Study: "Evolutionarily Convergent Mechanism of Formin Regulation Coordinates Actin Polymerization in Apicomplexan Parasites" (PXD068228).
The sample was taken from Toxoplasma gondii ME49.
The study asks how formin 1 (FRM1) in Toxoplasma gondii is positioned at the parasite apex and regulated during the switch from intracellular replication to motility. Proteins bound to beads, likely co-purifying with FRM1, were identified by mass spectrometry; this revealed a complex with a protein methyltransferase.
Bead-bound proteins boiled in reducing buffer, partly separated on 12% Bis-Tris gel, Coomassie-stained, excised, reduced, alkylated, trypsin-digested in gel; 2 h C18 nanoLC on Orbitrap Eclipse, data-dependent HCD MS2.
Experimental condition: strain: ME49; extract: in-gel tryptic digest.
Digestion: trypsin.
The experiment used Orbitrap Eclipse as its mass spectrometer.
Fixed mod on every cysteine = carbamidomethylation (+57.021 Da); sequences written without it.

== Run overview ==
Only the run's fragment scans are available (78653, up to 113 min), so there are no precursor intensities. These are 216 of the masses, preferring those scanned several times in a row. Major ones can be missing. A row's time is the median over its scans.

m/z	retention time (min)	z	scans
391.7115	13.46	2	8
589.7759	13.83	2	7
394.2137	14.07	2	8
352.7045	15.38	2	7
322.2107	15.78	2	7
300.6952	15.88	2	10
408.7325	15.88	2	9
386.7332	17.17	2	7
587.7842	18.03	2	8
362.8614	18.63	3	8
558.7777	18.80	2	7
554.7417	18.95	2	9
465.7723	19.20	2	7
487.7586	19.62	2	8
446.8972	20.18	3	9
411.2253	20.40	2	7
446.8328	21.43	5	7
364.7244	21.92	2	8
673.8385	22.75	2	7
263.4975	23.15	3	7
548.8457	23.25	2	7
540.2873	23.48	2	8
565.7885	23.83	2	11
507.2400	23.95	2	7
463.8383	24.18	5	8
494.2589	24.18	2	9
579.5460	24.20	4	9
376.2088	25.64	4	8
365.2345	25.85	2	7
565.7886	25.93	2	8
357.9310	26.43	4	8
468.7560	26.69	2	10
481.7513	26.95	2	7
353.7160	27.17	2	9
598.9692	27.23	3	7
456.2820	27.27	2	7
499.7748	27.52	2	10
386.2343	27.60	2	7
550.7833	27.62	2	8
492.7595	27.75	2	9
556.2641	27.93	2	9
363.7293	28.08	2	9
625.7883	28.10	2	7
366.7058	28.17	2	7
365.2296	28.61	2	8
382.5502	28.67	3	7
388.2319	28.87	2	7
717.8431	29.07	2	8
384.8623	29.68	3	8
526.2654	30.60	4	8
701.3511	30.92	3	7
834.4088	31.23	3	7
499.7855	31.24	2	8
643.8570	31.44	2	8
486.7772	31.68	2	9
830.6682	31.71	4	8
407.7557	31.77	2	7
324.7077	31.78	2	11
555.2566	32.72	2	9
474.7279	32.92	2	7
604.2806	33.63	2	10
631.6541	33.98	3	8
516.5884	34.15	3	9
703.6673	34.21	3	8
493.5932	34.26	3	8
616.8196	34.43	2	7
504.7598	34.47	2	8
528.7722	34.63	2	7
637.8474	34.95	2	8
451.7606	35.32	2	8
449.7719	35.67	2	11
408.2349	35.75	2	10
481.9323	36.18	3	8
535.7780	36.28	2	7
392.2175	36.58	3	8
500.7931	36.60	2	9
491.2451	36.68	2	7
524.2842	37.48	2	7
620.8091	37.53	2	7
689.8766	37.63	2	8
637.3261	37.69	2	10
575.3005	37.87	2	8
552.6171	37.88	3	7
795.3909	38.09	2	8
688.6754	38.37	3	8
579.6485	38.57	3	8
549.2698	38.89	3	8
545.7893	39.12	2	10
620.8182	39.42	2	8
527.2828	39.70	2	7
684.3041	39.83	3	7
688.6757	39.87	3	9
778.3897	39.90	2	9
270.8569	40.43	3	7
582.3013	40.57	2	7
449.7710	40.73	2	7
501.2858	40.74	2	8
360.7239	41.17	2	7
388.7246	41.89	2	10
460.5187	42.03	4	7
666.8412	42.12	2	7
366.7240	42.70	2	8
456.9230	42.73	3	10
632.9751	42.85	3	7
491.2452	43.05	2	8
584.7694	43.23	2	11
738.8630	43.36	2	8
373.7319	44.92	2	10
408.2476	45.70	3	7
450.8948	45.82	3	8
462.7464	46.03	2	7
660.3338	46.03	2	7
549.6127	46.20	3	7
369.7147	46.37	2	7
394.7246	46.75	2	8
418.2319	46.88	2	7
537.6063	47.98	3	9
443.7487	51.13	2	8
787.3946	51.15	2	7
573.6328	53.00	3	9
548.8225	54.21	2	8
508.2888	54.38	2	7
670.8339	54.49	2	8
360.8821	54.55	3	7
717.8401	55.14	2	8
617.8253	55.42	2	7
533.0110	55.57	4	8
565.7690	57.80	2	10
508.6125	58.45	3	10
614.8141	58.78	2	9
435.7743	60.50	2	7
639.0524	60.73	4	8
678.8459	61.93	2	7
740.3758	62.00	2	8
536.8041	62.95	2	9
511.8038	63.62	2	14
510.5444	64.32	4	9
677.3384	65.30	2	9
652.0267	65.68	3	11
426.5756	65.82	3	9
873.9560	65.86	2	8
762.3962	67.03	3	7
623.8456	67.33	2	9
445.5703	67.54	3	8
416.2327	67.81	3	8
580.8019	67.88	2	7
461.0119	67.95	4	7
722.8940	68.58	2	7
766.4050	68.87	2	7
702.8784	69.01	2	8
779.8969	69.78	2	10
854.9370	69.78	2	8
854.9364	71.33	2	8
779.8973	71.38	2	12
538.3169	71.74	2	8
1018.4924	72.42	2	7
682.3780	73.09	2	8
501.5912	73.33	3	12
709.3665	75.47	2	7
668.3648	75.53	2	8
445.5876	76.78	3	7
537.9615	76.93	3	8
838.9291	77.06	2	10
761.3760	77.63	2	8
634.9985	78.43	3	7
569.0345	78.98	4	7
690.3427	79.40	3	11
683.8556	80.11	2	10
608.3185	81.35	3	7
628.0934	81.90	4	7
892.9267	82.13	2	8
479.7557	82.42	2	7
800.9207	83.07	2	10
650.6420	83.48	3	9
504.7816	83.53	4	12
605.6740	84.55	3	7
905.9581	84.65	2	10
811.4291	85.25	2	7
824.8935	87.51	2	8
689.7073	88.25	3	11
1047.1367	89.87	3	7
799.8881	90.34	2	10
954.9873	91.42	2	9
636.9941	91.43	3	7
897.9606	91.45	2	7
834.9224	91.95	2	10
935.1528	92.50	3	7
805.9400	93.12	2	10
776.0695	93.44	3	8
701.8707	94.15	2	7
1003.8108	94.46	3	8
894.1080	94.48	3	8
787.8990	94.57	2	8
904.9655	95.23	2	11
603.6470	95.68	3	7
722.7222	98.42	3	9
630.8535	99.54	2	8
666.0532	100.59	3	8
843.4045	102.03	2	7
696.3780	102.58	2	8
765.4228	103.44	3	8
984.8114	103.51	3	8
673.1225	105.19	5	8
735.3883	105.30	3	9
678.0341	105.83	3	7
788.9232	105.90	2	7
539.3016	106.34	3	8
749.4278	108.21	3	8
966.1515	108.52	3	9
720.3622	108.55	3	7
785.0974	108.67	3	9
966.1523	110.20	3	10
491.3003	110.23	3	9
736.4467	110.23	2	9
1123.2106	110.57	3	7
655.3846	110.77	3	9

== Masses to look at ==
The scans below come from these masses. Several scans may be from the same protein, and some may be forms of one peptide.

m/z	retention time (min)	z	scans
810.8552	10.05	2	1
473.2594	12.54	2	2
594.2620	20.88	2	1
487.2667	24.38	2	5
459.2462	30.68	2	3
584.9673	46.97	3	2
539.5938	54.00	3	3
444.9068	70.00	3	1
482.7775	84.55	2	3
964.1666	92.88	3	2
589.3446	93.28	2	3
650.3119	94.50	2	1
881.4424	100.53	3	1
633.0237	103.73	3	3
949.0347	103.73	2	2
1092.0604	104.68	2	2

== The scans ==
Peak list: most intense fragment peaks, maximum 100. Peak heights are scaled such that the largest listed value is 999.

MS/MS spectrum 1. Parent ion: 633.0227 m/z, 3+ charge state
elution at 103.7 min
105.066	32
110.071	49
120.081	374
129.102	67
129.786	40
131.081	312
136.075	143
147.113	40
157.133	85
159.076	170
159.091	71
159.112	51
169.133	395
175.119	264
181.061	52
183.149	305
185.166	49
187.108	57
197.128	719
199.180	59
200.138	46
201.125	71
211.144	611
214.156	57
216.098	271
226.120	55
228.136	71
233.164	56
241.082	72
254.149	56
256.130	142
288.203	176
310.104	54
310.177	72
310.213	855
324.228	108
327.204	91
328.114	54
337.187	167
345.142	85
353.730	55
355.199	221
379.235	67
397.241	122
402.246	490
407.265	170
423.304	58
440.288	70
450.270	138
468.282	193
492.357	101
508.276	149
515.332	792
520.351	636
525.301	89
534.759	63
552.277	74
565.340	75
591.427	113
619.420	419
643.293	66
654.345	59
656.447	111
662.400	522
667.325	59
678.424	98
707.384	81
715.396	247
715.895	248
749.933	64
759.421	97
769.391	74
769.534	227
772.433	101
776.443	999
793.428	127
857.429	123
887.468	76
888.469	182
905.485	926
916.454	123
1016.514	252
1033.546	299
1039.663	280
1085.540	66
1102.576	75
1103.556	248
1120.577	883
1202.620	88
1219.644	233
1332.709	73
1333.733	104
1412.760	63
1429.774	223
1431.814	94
Putative peptide: SAPVLPLVSQENFLNLR 0.99
Interpreted peaks: immonium F (120.081); a2 (131.081); b2 (159.076); int. VS-28 (159.112); int. PV-28 (169.133); y1 (175.119); int. LP-28 (183.149); int. VS (187.108); int. PV (197.128); int. LP (211.144); int. SQ (216.098); a3 (228.136); b3 (256.130); y2 (288.203); int. PVL (310.213); int. LPL (324.228); a4 (327.204); b4-18 (337.187); int. SQE (345.142); b4 (355.199); y3 (402.246); int. PVLP (407.265); a5 (440.288); b5-18 (450.270); b5 (468.282); y8-18^2+ (508.276); y4 (515.332); int. PVLPL (520.351); int. PLVSQ (525.301); y9-17^2+ (552.277); b6 (565.340); int. PVLPLV (619.420); int. PLVSQE (654.345); y5 (662.400); b7 (678.424); y12^2+ (715.396); y12^2+ 13C (715.895); y6-17 (759.421); y6 (776.443); y7-18 (887.468); y7 (905.485); y8-17 (1016.514); y8 (1033.546); y9-18 (1102.576); y9-17 (1103.556); y9 (1120.577); y10-17 (1202.620); y10 (1219.644); y12-17 (1412.760); y12 (1429.774)

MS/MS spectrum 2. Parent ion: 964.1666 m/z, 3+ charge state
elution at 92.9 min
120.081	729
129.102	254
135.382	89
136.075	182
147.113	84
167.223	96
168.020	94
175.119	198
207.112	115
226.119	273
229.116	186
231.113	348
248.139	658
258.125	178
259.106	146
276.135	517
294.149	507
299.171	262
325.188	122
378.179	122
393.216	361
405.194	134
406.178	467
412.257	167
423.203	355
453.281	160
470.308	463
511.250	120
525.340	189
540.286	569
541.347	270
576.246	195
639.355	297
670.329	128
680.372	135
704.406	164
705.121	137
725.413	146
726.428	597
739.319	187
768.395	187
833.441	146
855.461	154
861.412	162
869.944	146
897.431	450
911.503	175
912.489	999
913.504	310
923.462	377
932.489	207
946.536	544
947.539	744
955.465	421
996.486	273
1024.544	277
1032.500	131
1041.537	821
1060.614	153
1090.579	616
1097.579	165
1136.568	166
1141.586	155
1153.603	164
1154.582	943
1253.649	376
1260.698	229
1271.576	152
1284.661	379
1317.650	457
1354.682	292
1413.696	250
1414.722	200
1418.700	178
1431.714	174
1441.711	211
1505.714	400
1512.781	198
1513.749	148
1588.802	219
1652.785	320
Putative peptide: GLQLLEAGELEPQVEGSVEGEGQAPVVR 0.99
Interpreted peaks: y1 (175.119); b3 (299.171); int. PQV (325.188); b4 (412.257); y4-17 (453.281); y4 (470.308); int. PQVEG (511.250); b5 (525.340); y5 (541.347); b7 (725.413); y7 (726.428); y8 (855.461); y9 (912.489); y10 (1041.537); b11-17 (1136.568); b11 (1153.603); y13 (1284.661); y14 (1413.696); y15 (1512.781); b15-18 (1588.802)
Probably co-isolated: QFFSTYGTVEEVFVM(+15.99)K [z=2] - y1 (147.113); b2 (276.135); y2 (294.149); y3 (393.216); b3 (423.203); y4 (540.286); y5 (639.355); y6 (768.395); y10 (1154.582); y13 (1505.714); y14 (1652.785)

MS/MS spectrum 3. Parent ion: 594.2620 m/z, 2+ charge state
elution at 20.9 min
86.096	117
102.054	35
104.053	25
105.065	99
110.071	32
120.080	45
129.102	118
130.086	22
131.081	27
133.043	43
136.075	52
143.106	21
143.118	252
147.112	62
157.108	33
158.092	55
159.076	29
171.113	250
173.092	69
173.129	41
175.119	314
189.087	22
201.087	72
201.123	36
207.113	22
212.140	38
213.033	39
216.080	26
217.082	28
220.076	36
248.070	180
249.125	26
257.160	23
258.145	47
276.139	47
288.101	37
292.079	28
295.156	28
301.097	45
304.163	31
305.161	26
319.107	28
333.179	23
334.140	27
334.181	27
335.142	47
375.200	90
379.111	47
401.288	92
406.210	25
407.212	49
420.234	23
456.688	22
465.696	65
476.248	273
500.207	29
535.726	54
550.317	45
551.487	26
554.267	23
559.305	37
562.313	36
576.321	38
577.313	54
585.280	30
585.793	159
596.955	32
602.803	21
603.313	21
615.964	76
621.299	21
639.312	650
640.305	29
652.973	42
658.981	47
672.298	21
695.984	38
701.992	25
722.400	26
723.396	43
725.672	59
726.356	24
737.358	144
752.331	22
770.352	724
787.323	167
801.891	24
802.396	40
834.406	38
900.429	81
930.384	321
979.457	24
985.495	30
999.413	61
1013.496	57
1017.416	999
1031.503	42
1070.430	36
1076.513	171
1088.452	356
Putative peptide: VASCMYTAER 0.99
Interpreted peaks: immonium E (102.054); immonium M (104.053); int. AS-28 (131.081); immonium C(cam) (133.043); immonium Y (136.075); a2 (143.118); y1-18 (157.108); y1-17 (158.092); int. AS (159.076); b2 (171.113); int. TA (173.092); y1 (175.119); int. AE (201.087); int. SC-28 (220.076); int. SC (248.070); b3 (258.145); int. CM (292.079); int. ASC-18 (301.097); y2 (304.163); int. ASC (319.107); y3 (375.200); int. SCM (379.111); y7-18^2+ (456.688); y7^2+ (465.696); y4 (476.248); y8-18^2+ (500.207); y9-18^2+ (535.726); y5-18 (621.299); y5 (639.312); y6 (770.352); y7 (930.384); y8-18 (999.413); y8 (1017.416); y9 (1088.452)

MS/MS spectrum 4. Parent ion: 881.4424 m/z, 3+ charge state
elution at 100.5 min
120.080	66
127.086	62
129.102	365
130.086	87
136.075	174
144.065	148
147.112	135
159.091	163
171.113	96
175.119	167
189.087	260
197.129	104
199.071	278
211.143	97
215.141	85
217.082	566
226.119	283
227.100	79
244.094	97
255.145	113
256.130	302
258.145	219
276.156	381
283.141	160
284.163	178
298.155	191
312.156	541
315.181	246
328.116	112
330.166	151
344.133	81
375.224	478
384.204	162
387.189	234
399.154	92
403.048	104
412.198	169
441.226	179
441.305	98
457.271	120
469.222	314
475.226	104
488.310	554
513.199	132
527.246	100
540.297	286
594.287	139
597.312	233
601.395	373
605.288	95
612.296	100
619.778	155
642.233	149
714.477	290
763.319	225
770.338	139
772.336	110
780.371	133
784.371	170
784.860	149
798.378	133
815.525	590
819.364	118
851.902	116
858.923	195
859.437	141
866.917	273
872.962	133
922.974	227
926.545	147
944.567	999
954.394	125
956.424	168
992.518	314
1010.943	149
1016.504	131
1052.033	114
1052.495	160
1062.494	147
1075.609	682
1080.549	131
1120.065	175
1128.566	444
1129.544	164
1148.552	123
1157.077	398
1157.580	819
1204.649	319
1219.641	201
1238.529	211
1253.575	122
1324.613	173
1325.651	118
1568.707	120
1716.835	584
Putative peptide: DTLGPGAWKPDDANEMETLLLVEK 0.99
Interpreted peaks: y1-18 (129.102); y1-17 (130.086); y1 (147.112); immonium W (159.091); int. LG (171.113); a2 (189.087); int. TL-18 (197.129); b2-18 (199.071); int. TL (215.141); b2 (217.082); int. PGA (226.119); int. NE (244.094); y2-18 (258.145); y2 (276.156); int. GPGA (283.141); b3-18 (312.156); int. WK (315.181); int. PDD (328.116); b3 (330.166); y3 (375.224); b4 (387.189); int. PDDA (399.154); int. PGAW (412.198); int. TLLL (441.305); int. METL (475.226); y4 (488.310); int. PGAWK (540.297); b7-18 (594.287); y5 (601.395); b7 (612.296); int. PDDANE (642.233); y6 (714.477); b8-18 (780.371); b8 (798.378); y7 (815.525); y15^2+ (858.923); y16^2+ (922.974); y8 (944.567); y9 (1075.609); y20^2+ (1128.566); y21-17^2+ (1148.552); y21^2+ (1157.077); y21^2+ 13C (1157.580); y10 (1204.649); b12 (1253.575); b13 (1324.613); y15 (1716.835)

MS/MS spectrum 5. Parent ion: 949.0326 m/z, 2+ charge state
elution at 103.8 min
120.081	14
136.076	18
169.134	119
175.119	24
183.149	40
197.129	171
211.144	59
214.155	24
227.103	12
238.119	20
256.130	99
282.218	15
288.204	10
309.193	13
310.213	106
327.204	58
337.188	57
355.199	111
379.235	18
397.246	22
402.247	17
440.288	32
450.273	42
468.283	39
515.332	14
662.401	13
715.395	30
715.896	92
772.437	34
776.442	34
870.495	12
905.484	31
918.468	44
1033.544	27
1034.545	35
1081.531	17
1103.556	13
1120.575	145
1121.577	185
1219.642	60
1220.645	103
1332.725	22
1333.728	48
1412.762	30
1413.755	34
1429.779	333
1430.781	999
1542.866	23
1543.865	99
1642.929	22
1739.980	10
The same neutral mass as scan 1, in a different charge state and at about the same time. The peaks in common include scan 1's y5, y6, y7, y8, y9, y10, y12 and y12^2+.
Putative peptide: SAPVLPLVSQENFLNLR 0.99
Interpreted peaks: immonium F (120.081); y1 (175.119); b3-18 (238.119); b3 (256.130); y2 (288.204); int. PVL (310.213); a4 (327.204); b4-18 (337.188); b4 (355.199); int. PLVS (397.246); y3 (402.247); a5 (440.288); b5-18 (450.273); b5 (468.283); y4 (515.332); y5 (662.401); y12^2+ (715.395); y6 (776.442); y7 (905.484); y8 (1033.544); y9-17 (1103.556); y9 (1120.575); y9 13C (1121.577); y10 (1219.642); y11 (1332.725); y12-17 (1412.762); y12-17 13C (1413.755); y12 (1429.779); y13 (1542.866)

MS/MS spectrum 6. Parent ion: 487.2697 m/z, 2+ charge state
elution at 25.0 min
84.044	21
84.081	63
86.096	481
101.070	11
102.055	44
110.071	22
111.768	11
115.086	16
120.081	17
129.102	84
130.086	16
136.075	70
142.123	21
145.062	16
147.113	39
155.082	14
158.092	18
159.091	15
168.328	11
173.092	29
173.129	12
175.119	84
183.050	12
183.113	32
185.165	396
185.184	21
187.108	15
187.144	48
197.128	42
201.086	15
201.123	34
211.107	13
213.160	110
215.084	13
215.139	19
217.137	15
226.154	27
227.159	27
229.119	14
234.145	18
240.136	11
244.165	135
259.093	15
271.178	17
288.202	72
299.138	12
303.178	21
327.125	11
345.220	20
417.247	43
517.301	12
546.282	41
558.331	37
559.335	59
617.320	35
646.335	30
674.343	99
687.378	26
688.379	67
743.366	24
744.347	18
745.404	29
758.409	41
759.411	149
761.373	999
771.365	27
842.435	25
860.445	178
Putative peptide: IVSGAEELR 0.99
Interpreted peaks: immonium E-18 (84.044); immonium L/I (86.096); immonium E (102.055); int. SG (145.062); y1-17 (158.092); int. AE-28 (173.092); y1 (175.119); a2 (185.165); int. VS (187.108); int. AE (201.086); b2 (213.160); int. EE (259.093); y2-17 (271.178); y2 (288.202); y3 (417.247); y4 (546.282); y5 (617.320); y6 (674.343); y7-18 (743.366); y7-17 (744.347); y7 (761.373); y8-18 (842.435); y8 (860.445)

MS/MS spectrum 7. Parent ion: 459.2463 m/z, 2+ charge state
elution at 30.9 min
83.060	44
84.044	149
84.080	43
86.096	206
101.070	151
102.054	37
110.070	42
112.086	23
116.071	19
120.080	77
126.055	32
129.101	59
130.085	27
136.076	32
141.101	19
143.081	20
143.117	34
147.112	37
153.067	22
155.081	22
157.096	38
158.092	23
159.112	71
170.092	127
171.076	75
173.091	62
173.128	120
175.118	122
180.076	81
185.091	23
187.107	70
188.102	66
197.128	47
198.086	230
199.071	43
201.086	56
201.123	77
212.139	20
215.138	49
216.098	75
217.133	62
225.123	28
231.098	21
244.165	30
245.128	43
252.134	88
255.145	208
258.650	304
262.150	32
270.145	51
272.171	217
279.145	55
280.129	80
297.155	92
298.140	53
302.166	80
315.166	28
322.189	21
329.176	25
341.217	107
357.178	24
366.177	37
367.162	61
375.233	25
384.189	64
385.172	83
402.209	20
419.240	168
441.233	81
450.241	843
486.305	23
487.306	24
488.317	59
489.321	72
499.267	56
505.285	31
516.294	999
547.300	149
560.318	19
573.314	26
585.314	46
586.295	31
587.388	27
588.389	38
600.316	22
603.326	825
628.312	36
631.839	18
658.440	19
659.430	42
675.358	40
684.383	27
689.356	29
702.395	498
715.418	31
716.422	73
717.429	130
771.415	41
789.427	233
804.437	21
Putative peptide: QSVSPFPR 0.99
Interpreted peaks: immonium Q-17 (84.044); a1 (101.070); immonium R-17 (112.086); immonium F (120.080); int. SP-28 (157.096); y1-17 (158.092); int. SV-28 (159.112); y1 (175.118); int. SP (185.091); int. SV (187.107); a2 (188.102); b2-18 (198.086); b2-17 (199.071); b2 (216.098); int. PF-28 (217.133); int. PF (245.128); y2-17 (255.145); y4^2+ (258.650); y2 (272.171); b3-18 (297.155); b3-17 (298.140); y5^2+ (302.166); b3 (315.166); b4-18 (384.189); b4-17 (385.172); y3-17 (402.209); y3 (419.240); parent-18^2+ (450.241); y4-17 (499.267); y4 (516.294); y5-18 (585.314); y5-17 (586.295); y5 (603.326); b6-18 (628.312); y6-18 (684.383); y6 (702.395); y7-18 (771.415); y7 (789.427)

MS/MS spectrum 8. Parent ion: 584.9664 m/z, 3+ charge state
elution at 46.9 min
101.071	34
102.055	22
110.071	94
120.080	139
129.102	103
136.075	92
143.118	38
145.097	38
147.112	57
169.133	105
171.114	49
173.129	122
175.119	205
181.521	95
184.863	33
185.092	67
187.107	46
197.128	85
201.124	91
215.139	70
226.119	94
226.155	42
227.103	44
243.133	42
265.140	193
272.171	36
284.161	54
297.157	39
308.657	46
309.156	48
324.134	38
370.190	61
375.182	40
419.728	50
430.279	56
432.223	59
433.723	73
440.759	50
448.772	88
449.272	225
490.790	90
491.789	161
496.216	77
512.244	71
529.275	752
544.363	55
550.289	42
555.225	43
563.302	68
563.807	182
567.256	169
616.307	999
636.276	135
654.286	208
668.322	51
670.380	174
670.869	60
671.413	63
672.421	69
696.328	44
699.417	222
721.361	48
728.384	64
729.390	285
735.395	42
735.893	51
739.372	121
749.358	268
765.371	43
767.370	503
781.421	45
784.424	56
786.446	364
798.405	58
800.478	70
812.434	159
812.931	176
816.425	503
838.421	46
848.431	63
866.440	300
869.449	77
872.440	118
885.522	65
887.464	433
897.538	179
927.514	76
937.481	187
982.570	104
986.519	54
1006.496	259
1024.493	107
Putative peptide: ATADHASLVASLSPQER 0.99
Interpreted peaks: immonium Q (101.071); immonium E (102.055); immonium H (110.071); int. VA-28 (143.118); a2 (145.097); int. VA (171.114); int. SL-28 (173.129); y1 (175.119); int. SP (185.092); int. SL (201.124); b3-18 (226.119); y4^2+ (265.140); y5^2+ (308.657); int. ADH (324.134); b8-18^2+ (375.182); y3 (432.223); b9^2+ (433.723); b5 (496.216); y4-17 (512.244); y4 (529.275); b6 (567.256); y5 (616.307); b7-18 (636.276); b7 (654.286); y6 (729.390); a8 (739.372); b8-18 (749.358); b8 (767.370); y7-18 (798.405); y7 (816.425); b9-18 (848.431); b9 (866.440); y8-18 (869.449); y8 (887.464); b10 (937.481); y9 (986.519); b11-18 (1006.496)

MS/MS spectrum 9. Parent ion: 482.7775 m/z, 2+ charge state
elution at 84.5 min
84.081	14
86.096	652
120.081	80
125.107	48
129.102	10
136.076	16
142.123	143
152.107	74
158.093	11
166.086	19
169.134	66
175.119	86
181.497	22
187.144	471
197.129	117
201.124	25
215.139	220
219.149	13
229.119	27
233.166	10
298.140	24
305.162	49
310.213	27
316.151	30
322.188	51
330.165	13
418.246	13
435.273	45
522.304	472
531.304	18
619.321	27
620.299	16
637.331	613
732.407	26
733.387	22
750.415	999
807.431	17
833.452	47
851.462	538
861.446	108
Putative peptide: LTLDSLFR 0.99
Interpreted peaks: immonium L/I (86.096); immonium F (120.081); y1-17 (158.093); y1 (175.119); a2 (187.144); b2-18 (197.129); int. SL (201.124); b2 (215.139); int. LD (229.119); int. LDS-18 (298.140); y2-17 (305.162); b3-18 (310.213); int. LDS (316.151); y2 (322.188); int. TLD (330.165); y3-17 (418.246); y3 (435.273); y4 (522.304); y5-18 (619.321); y5-17 (620.299); y5 (637.331); y6-18 (732.407); y6-17 (733.387); y6 (750.415); y7-18 (833.452); y7 (851.462)

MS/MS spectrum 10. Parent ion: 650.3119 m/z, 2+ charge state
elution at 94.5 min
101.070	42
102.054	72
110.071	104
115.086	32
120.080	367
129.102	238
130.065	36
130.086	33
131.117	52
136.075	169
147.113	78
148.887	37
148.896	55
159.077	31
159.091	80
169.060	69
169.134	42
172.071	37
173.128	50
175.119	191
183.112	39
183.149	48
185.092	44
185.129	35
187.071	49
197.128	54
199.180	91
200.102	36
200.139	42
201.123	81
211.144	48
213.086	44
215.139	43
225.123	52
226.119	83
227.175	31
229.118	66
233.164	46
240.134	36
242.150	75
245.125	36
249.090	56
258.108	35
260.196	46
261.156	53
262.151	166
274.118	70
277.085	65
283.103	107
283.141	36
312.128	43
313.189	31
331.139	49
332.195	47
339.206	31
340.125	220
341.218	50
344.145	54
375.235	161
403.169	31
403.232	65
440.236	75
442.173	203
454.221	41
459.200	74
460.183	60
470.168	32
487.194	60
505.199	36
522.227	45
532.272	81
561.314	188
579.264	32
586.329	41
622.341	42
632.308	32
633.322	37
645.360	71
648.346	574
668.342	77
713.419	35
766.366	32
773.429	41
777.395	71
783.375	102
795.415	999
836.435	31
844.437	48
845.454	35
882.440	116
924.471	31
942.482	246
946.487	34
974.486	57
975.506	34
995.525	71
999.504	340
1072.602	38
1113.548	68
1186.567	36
Putative peptide: EGNGFFSWLSR 0.99
Interpreted peaks: a1 (102.054); immonium F (120.080); a2 (159.077); immonium W (159.091); b2-18 (169.060); int. GN (172.071); int. LS-28 (173.128); y1 (175.119); int. LS-18 (183.112); b2 (187.071); int. LS (201.123); y2-17 (245.125); y2 (262.151); int. SW (274.118); b3-18 (283.103); b4-18 (340.125); y3 (375.235); b5-18 (487.194); b5 (505.199); y4 (561.314); y5 (648.346); y6 (795.415); y7-18 (924.471); y7 (942.482); y8 (999.504); y9 (1113.548)

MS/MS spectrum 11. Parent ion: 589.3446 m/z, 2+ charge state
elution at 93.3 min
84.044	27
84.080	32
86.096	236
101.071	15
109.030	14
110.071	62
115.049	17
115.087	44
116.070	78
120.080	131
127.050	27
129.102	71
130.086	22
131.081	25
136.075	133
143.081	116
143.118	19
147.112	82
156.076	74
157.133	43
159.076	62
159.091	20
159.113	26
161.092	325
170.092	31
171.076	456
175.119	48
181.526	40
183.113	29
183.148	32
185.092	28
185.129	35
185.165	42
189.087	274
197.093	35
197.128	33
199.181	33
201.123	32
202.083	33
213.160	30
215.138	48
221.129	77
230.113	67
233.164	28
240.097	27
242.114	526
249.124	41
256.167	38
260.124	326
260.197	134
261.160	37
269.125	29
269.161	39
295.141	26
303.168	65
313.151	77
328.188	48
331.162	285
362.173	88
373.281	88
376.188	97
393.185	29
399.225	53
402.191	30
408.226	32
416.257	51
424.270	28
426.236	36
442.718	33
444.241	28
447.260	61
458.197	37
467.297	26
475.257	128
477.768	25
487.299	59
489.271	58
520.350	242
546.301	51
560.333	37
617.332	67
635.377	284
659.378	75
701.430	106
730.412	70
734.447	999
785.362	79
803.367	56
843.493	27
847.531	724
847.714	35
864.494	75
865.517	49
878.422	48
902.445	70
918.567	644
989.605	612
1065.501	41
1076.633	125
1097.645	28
Putative peptide: TSAAIVDFLLK 0.99
Interpreted peaks: immonium K-17 (84.080); immonium L/I (86.096); int. AA-28 (115.087); immonium F (120.080); y1-18 (129.102); y1-17 (130.086); int. SA-28 (131.081); int. AA (143.081); y1 (147.112); int. AI-28 (157.133); int. SA (159.076); a2 (161.092); b2-18 (171.076); int. AI (185.129); int. IV-28 (185.165); b2 (189.087); int. IV (213.160); int. SAA (230.113); int. FL-28 (233.164); b3-18 (242.114); int. AAI (256.167); b3 (260.124); y2 (260.197); int. FL (261.160); a4 (303.168); b4-18 (313.151); int. IVD (328.188); b4 (331.162); int. VDF (362.173); y3 (373.281); int. DFL (376.188); int. AIVD (399.225); y7^2+ (424.270); b5-18 (426.236); b5 (444.241); int. IVDF (475.257); int. DFLL (489.271); y4 (520.350); y5 (635.377); y6 (734.447); y7 (847.531); y8 (918.567); y9 (989.605); y10 (1076.633)

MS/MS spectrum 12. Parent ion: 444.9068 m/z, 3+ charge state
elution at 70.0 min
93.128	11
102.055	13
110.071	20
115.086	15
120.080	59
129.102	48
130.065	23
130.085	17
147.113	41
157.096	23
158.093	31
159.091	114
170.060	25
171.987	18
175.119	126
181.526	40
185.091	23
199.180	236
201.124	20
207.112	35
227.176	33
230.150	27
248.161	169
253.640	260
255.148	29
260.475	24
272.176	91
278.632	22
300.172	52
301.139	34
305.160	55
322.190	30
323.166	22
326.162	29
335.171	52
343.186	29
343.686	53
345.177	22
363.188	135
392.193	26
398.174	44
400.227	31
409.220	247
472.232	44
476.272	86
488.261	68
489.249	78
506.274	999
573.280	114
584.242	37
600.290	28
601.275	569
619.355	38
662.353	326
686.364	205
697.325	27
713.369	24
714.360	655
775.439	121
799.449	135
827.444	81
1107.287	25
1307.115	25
Putative peptide: WREELLPSFR 0.99
Interpreted peaks: immonium E (102.055); immonium F (120.080); int. PS-28 (157.096); y1-17 (158.093); immonium W (159.091); y1 (175.119); int. PS (185.091); int. LL-28 (199.180); int. LL (227.176); y4^2+ (253.640); b4^2+ (301.139); y2-17 (305.160); y2 (322.190); b2-17 (326.162); b2 (343.186); y3-17 (392.193); y3 (409.220); b3 (472.232); y4-18 (488.261); y4-17 (489.249); y4 (506.274); a4 (573.280); b4-17 (584.242); b4 (601.275); y5 (619.355); a5 (686.364); b5-17 (697.325); b5 (714.360); a6 (799.449); b6 (827.444)

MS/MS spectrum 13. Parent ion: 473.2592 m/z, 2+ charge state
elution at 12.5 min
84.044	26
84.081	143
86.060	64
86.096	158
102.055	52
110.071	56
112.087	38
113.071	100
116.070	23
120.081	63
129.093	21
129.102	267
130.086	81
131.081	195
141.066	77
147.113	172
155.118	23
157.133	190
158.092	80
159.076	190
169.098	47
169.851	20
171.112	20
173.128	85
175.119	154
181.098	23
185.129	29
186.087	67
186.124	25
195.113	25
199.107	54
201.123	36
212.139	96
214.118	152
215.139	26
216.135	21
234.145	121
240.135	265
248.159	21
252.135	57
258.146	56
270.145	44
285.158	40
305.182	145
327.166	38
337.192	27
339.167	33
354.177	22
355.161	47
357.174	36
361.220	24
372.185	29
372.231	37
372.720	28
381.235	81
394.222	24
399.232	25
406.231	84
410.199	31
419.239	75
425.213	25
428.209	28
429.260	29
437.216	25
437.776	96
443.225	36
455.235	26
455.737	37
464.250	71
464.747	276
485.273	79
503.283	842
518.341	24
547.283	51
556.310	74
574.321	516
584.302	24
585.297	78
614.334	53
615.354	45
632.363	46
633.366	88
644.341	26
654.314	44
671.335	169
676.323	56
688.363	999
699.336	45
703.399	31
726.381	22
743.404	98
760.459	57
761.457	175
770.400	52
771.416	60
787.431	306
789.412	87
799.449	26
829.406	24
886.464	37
Putative peptide: RLEGESVR 0.65; other 0.35
Interpreted peaks: immonium E-18 (84.044); immonium L/I (86.096); immonium E (102.055); immonium R-17 (112.087); y1-17 (158.092); y1 (175.119); y3 (361.220); b3 (399.232); parent-18^2+ (464.250); parent-17^2+ (464.747); y5 (547.283); b5 (585.297); b6-18 (654.314); y6 (676.323); y7 (789.412)
Probably co-isolated: GTVNAPTASK [z=2] - y1 (147.113); b2 (159.076); y2 (234.145); b3 (258.146); y3 (305.182); b4 (372.185); y4 (406.231); b5 (443.225); y5 (503.283); y6 (574.321); y7 (688.363); y8 (787.431)

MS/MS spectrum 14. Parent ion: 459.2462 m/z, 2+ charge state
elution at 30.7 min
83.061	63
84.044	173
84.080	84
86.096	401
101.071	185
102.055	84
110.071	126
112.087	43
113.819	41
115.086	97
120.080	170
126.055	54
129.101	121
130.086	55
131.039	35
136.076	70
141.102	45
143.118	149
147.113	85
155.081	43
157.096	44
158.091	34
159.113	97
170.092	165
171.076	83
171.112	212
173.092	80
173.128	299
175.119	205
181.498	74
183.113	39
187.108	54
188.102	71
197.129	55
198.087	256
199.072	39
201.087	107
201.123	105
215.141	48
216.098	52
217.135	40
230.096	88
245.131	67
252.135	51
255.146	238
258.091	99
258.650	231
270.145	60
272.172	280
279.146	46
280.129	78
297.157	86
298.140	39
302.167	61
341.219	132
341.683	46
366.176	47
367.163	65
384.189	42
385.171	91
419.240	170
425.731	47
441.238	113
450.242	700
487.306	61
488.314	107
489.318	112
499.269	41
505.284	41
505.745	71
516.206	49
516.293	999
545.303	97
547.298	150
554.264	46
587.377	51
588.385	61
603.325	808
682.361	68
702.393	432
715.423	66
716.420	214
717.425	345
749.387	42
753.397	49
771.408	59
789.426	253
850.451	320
Same precursor as scan 7 and at about the same time. The peaks in common include scan 7's y2, y3, y4, y4^2+, y5, y5^2+, y6 and y7.
Putative peptide: QSVSPFPR 0.99
Interpreted peaks: immonium Q-17 (84.044); a1 (101.071); immonium R-17 (112.087); immonium F (120.080); y1-17 (158.091); int. SV-28 (159.113); y1 (175.119); int. SV (187.108); a2 (188.102); b2-18 (198.087); b2-17 (199.072); b2 (216.098); y2-17 (255.146); y4^2+ (258.650); y2 (272.172); b3-18 (297.157); b3-17 (298.140); y5^2+ (302.167); b4-18 (384.189); b4-17 (385.171); y3 (419.240); parent-18^2+ (450.242); y4-17 (499.269); y4 (516.293); y5 (603.325); y6 (702.393); y7-18 (771.408); y7 (789.426)
Probably co-isolated: VAVPCPAHSPVSR [z=3] - b2 (171.112); y5 (545.303); y6 (682.361); y7 (753.397); y8 (850.451)

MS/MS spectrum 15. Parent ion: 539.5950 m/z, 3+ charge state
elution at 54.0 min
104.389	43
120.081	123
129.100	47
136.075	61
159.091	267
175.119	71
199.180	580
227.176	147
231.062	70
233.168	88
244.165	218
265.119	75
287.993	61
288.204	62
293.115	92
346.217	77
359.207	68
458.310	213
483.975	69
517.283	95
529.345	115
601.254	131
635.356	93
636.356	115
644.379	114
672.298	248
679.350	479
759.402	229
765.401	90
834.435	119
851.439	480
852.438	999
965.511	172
Putative peptide: AERDEAWDDAAVLR 0.99
Interpreted peaks: immonium W (159.091); y1 (175.119); y2 (288.204); y4 (458.310); y5 (529.345); b5 (601.254); y6 (644.379); b6 (672.298); y7 (759.402)

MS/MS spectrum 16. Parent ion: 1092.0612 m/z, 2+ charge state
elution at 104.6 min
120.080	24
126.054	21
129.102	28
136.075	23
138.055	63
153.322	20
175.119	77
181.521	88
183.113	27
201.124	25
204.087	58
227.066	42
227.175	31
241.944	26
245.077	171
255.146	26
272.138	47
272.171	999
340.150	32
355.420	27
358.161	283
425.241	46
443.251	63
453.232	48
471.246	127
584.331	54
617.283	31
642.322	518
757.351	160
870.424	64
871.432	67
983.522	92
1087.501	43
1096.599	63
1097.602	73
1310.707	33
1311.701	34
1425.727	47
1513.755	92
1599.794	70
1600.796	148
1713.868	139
Putative peptide: EDLILSSDDVLLIDPSADPR 0.99
Interpreted peaks: y1 (175.119); int. LS-18 (183.113); int. LS (201.124); b2-18 (227.066); int. LI (227.175); b2 (245.077); y2-17 (255.146); y2 (272.171); b3-18 (340.150); b3 (358.161); a4 (443.251); b4-18 (453.232); b4 (471.246); b5 (584.331); y6 (642.322); y7 (757.351); y8 (870.424); y8 13C (871.432); y9 (983.522); b10 (1087.501); y10 (1096.599); y10 13C (1097.602); y12 (1310.707); y12 13C (1311.701); y13 (1425.727); y15 (1599.794)

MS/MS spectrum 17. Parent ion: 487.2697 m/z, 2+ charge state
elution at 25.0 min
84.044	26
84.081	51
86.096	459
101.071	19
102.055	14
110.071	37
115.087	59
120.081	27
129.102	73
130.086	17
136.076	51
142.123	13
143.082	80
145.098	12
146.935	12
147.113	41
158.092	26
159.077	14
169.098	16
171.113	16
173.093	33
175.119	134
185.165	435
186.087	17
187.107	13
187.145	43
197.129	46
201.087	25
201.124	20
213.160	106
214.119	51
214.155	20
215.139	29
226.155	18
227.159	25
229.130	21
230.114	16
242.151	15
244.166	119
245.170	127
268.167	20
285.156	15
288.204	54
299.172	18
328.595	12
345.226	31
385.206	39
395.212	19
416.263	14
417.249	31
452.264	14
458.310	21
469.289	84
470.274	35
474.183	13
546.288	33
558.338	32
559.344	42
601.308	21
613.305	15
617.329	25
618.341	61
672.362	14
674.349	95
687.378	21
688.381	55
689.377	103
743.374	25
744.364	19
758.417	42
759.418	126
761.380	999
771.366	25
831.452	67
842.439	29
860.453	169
Same precursor as scan 6 and at about the same time. Shared peaks include scan 6's y1, y2, y3, y4, y5, y6, y7 and y8.
Putative peptide: IVSGAEELR 0.99
Interpreted peaks: immonium E-18 (84.044); immonium L/I (86.096); immonium E (102.055); y1-17 (158.092); int. VS-18 (169.098); int. AE-28 (173.093); y1 (175.119); a2 (185.165); int. VS (187.107); int. AE (201.087); b2 (213.160); y2 (288.204); y3 (417.249); y4 (546.288); y5 (617.329); y6 (674.349); y7-18 (743.374); y7-17 (744.364); y7 (761.380); y8-18 (842.439); y8 (860.453)
Probably co-isolated: LTAEAAAAVR [z=2] - b2 (215.139); y3 (345.226); y4 (416.263); y6 (558.338); y7 (687.378); y8 (758.417)

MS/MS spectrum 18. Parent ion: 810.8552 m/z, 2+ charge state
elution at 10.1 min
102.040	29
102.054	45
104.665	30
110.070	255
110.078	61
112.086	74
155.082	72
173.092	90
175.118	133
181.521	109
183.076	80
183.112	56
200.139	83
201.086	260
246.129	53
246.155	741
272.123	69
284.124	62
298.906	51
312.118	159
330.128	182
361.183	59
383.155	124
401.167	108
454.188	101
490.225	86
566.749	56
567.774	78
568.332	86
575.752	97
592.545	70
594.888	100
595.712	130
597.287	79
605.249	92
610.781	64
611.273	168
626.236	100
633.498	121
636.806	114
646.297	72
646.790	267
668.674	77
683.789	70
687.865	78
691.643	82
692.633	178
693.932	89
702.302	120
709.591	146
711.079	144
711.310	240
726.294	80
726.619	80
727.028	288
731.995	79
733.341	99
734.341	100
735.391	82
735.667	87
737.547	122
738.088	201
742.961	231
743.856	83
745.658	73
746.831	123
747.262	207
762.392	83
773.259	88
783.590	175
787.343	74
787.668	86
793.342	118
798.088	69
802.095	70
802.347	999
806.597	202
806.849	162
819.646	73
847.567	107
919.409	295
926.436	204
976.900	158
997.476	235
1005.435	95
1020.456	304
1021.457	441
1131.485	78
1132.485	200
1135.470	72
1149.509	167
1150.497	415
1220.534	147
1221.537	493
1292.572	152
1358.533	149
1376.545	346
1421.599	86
Putative peptide: EAEAAETGEKDEDAR 0.99
Interpreted peaks: a1 (102.054); immonium R-17 (112.086); a2 (173.092); y1 (175.118); b2-18 (183.076); b2 (201.086); y2 (246.155); int. AEA (272.123); b3-18 (312.118); b3 (330.128); y3 (361.183); b4-18 (383.155); b4 (401.167); b5-18 (454.188); y4 (490.225); y10-17^2+ (566.749); y5 (605.249); y11^2+ (610.781); y12^2+ (646.297); b7 (702.302); y6 (733.341); parent-17^2+ (802.347); y8 (919.409); y9 (1020.456); b11 (1131.485); y10-17 (1132.485); y10 (1149.509); y11 (1220.534); b13-17 (1358.533)

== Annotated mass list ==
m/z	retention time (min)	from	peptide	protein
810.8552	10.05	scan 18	EAEAAETGEKDEDAR	Thioredoxin domain-containing protein (S8F409)
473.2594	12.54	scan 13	RLEGESVR (uncertain)	Thioredoxin domain-containing protein (S8F409), if the peptide is right
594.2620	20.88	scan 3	VASCMYTAER	Thioredoxin domain-containing protein (S8F409)
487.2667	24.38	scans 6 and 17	IVSGAEELR	Thioredoxin domain-containing protein (S8F409)
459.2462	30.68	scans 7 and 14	QSVSPFPR	Thioredoxin domain-containing protein (S8F409)
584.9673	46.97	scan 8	ATADHASLVASLSPQER	Thioredoxin domain-containing protein (S8F409)
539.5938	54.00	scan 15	AERDEAWDDAAVLR	Thioredoxin domain-containing protein (S8F409)
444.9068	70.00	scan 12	WREELLPSFR	Thioredoxin domain-containing protein (S8F409)
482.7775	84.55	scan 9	LTLDSLFR	Thioredoxin domain-containing protein (S8F409)
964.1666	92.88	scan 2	GLQLLEAGELEPQVEGSVEGEGQAPVVR	Thioredoxin domain-containing protein (S8F409)
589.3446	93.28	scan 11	TSAAIVDFLLK	Thioredoxin domain-containing protein (S8F409)
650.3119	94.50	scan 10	EGNGFFSWLSR	Thioredoxin domain-containing protein (S8F409)
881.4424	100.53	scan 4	DTLGPGAWKPDDANEMETLLLVEK	Thioredoxin domain-containing protein (S8F409)
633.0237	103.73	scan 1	SAPVLPLVSQENFLNLR	Thioredoxin domain-containing protein (S8F409)
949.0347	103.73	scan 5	SAPVLPLVSQENFLNLR	Thioredoxin domain-containing protein (S8F409)
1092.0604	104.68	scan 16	EDLILSSDDVLLIDPSADPR	Thioredoxin domain-containing protein (S8F409)

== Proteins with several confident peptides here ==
- Scans 1, 2, 3, 4, 5, 6, 7, 8, 9, 10, 11, 12, 14, 15, 16, 17 and 18: 14 peptides of Thioredoxin domain-containing protein (TGME49_258826, S8F409). These scans cover residues 281-319, 328-336, 585-601, 645-683, 689-732, 739-756 and 830-865 of its 1014 residues. Scan 13 may belong here too.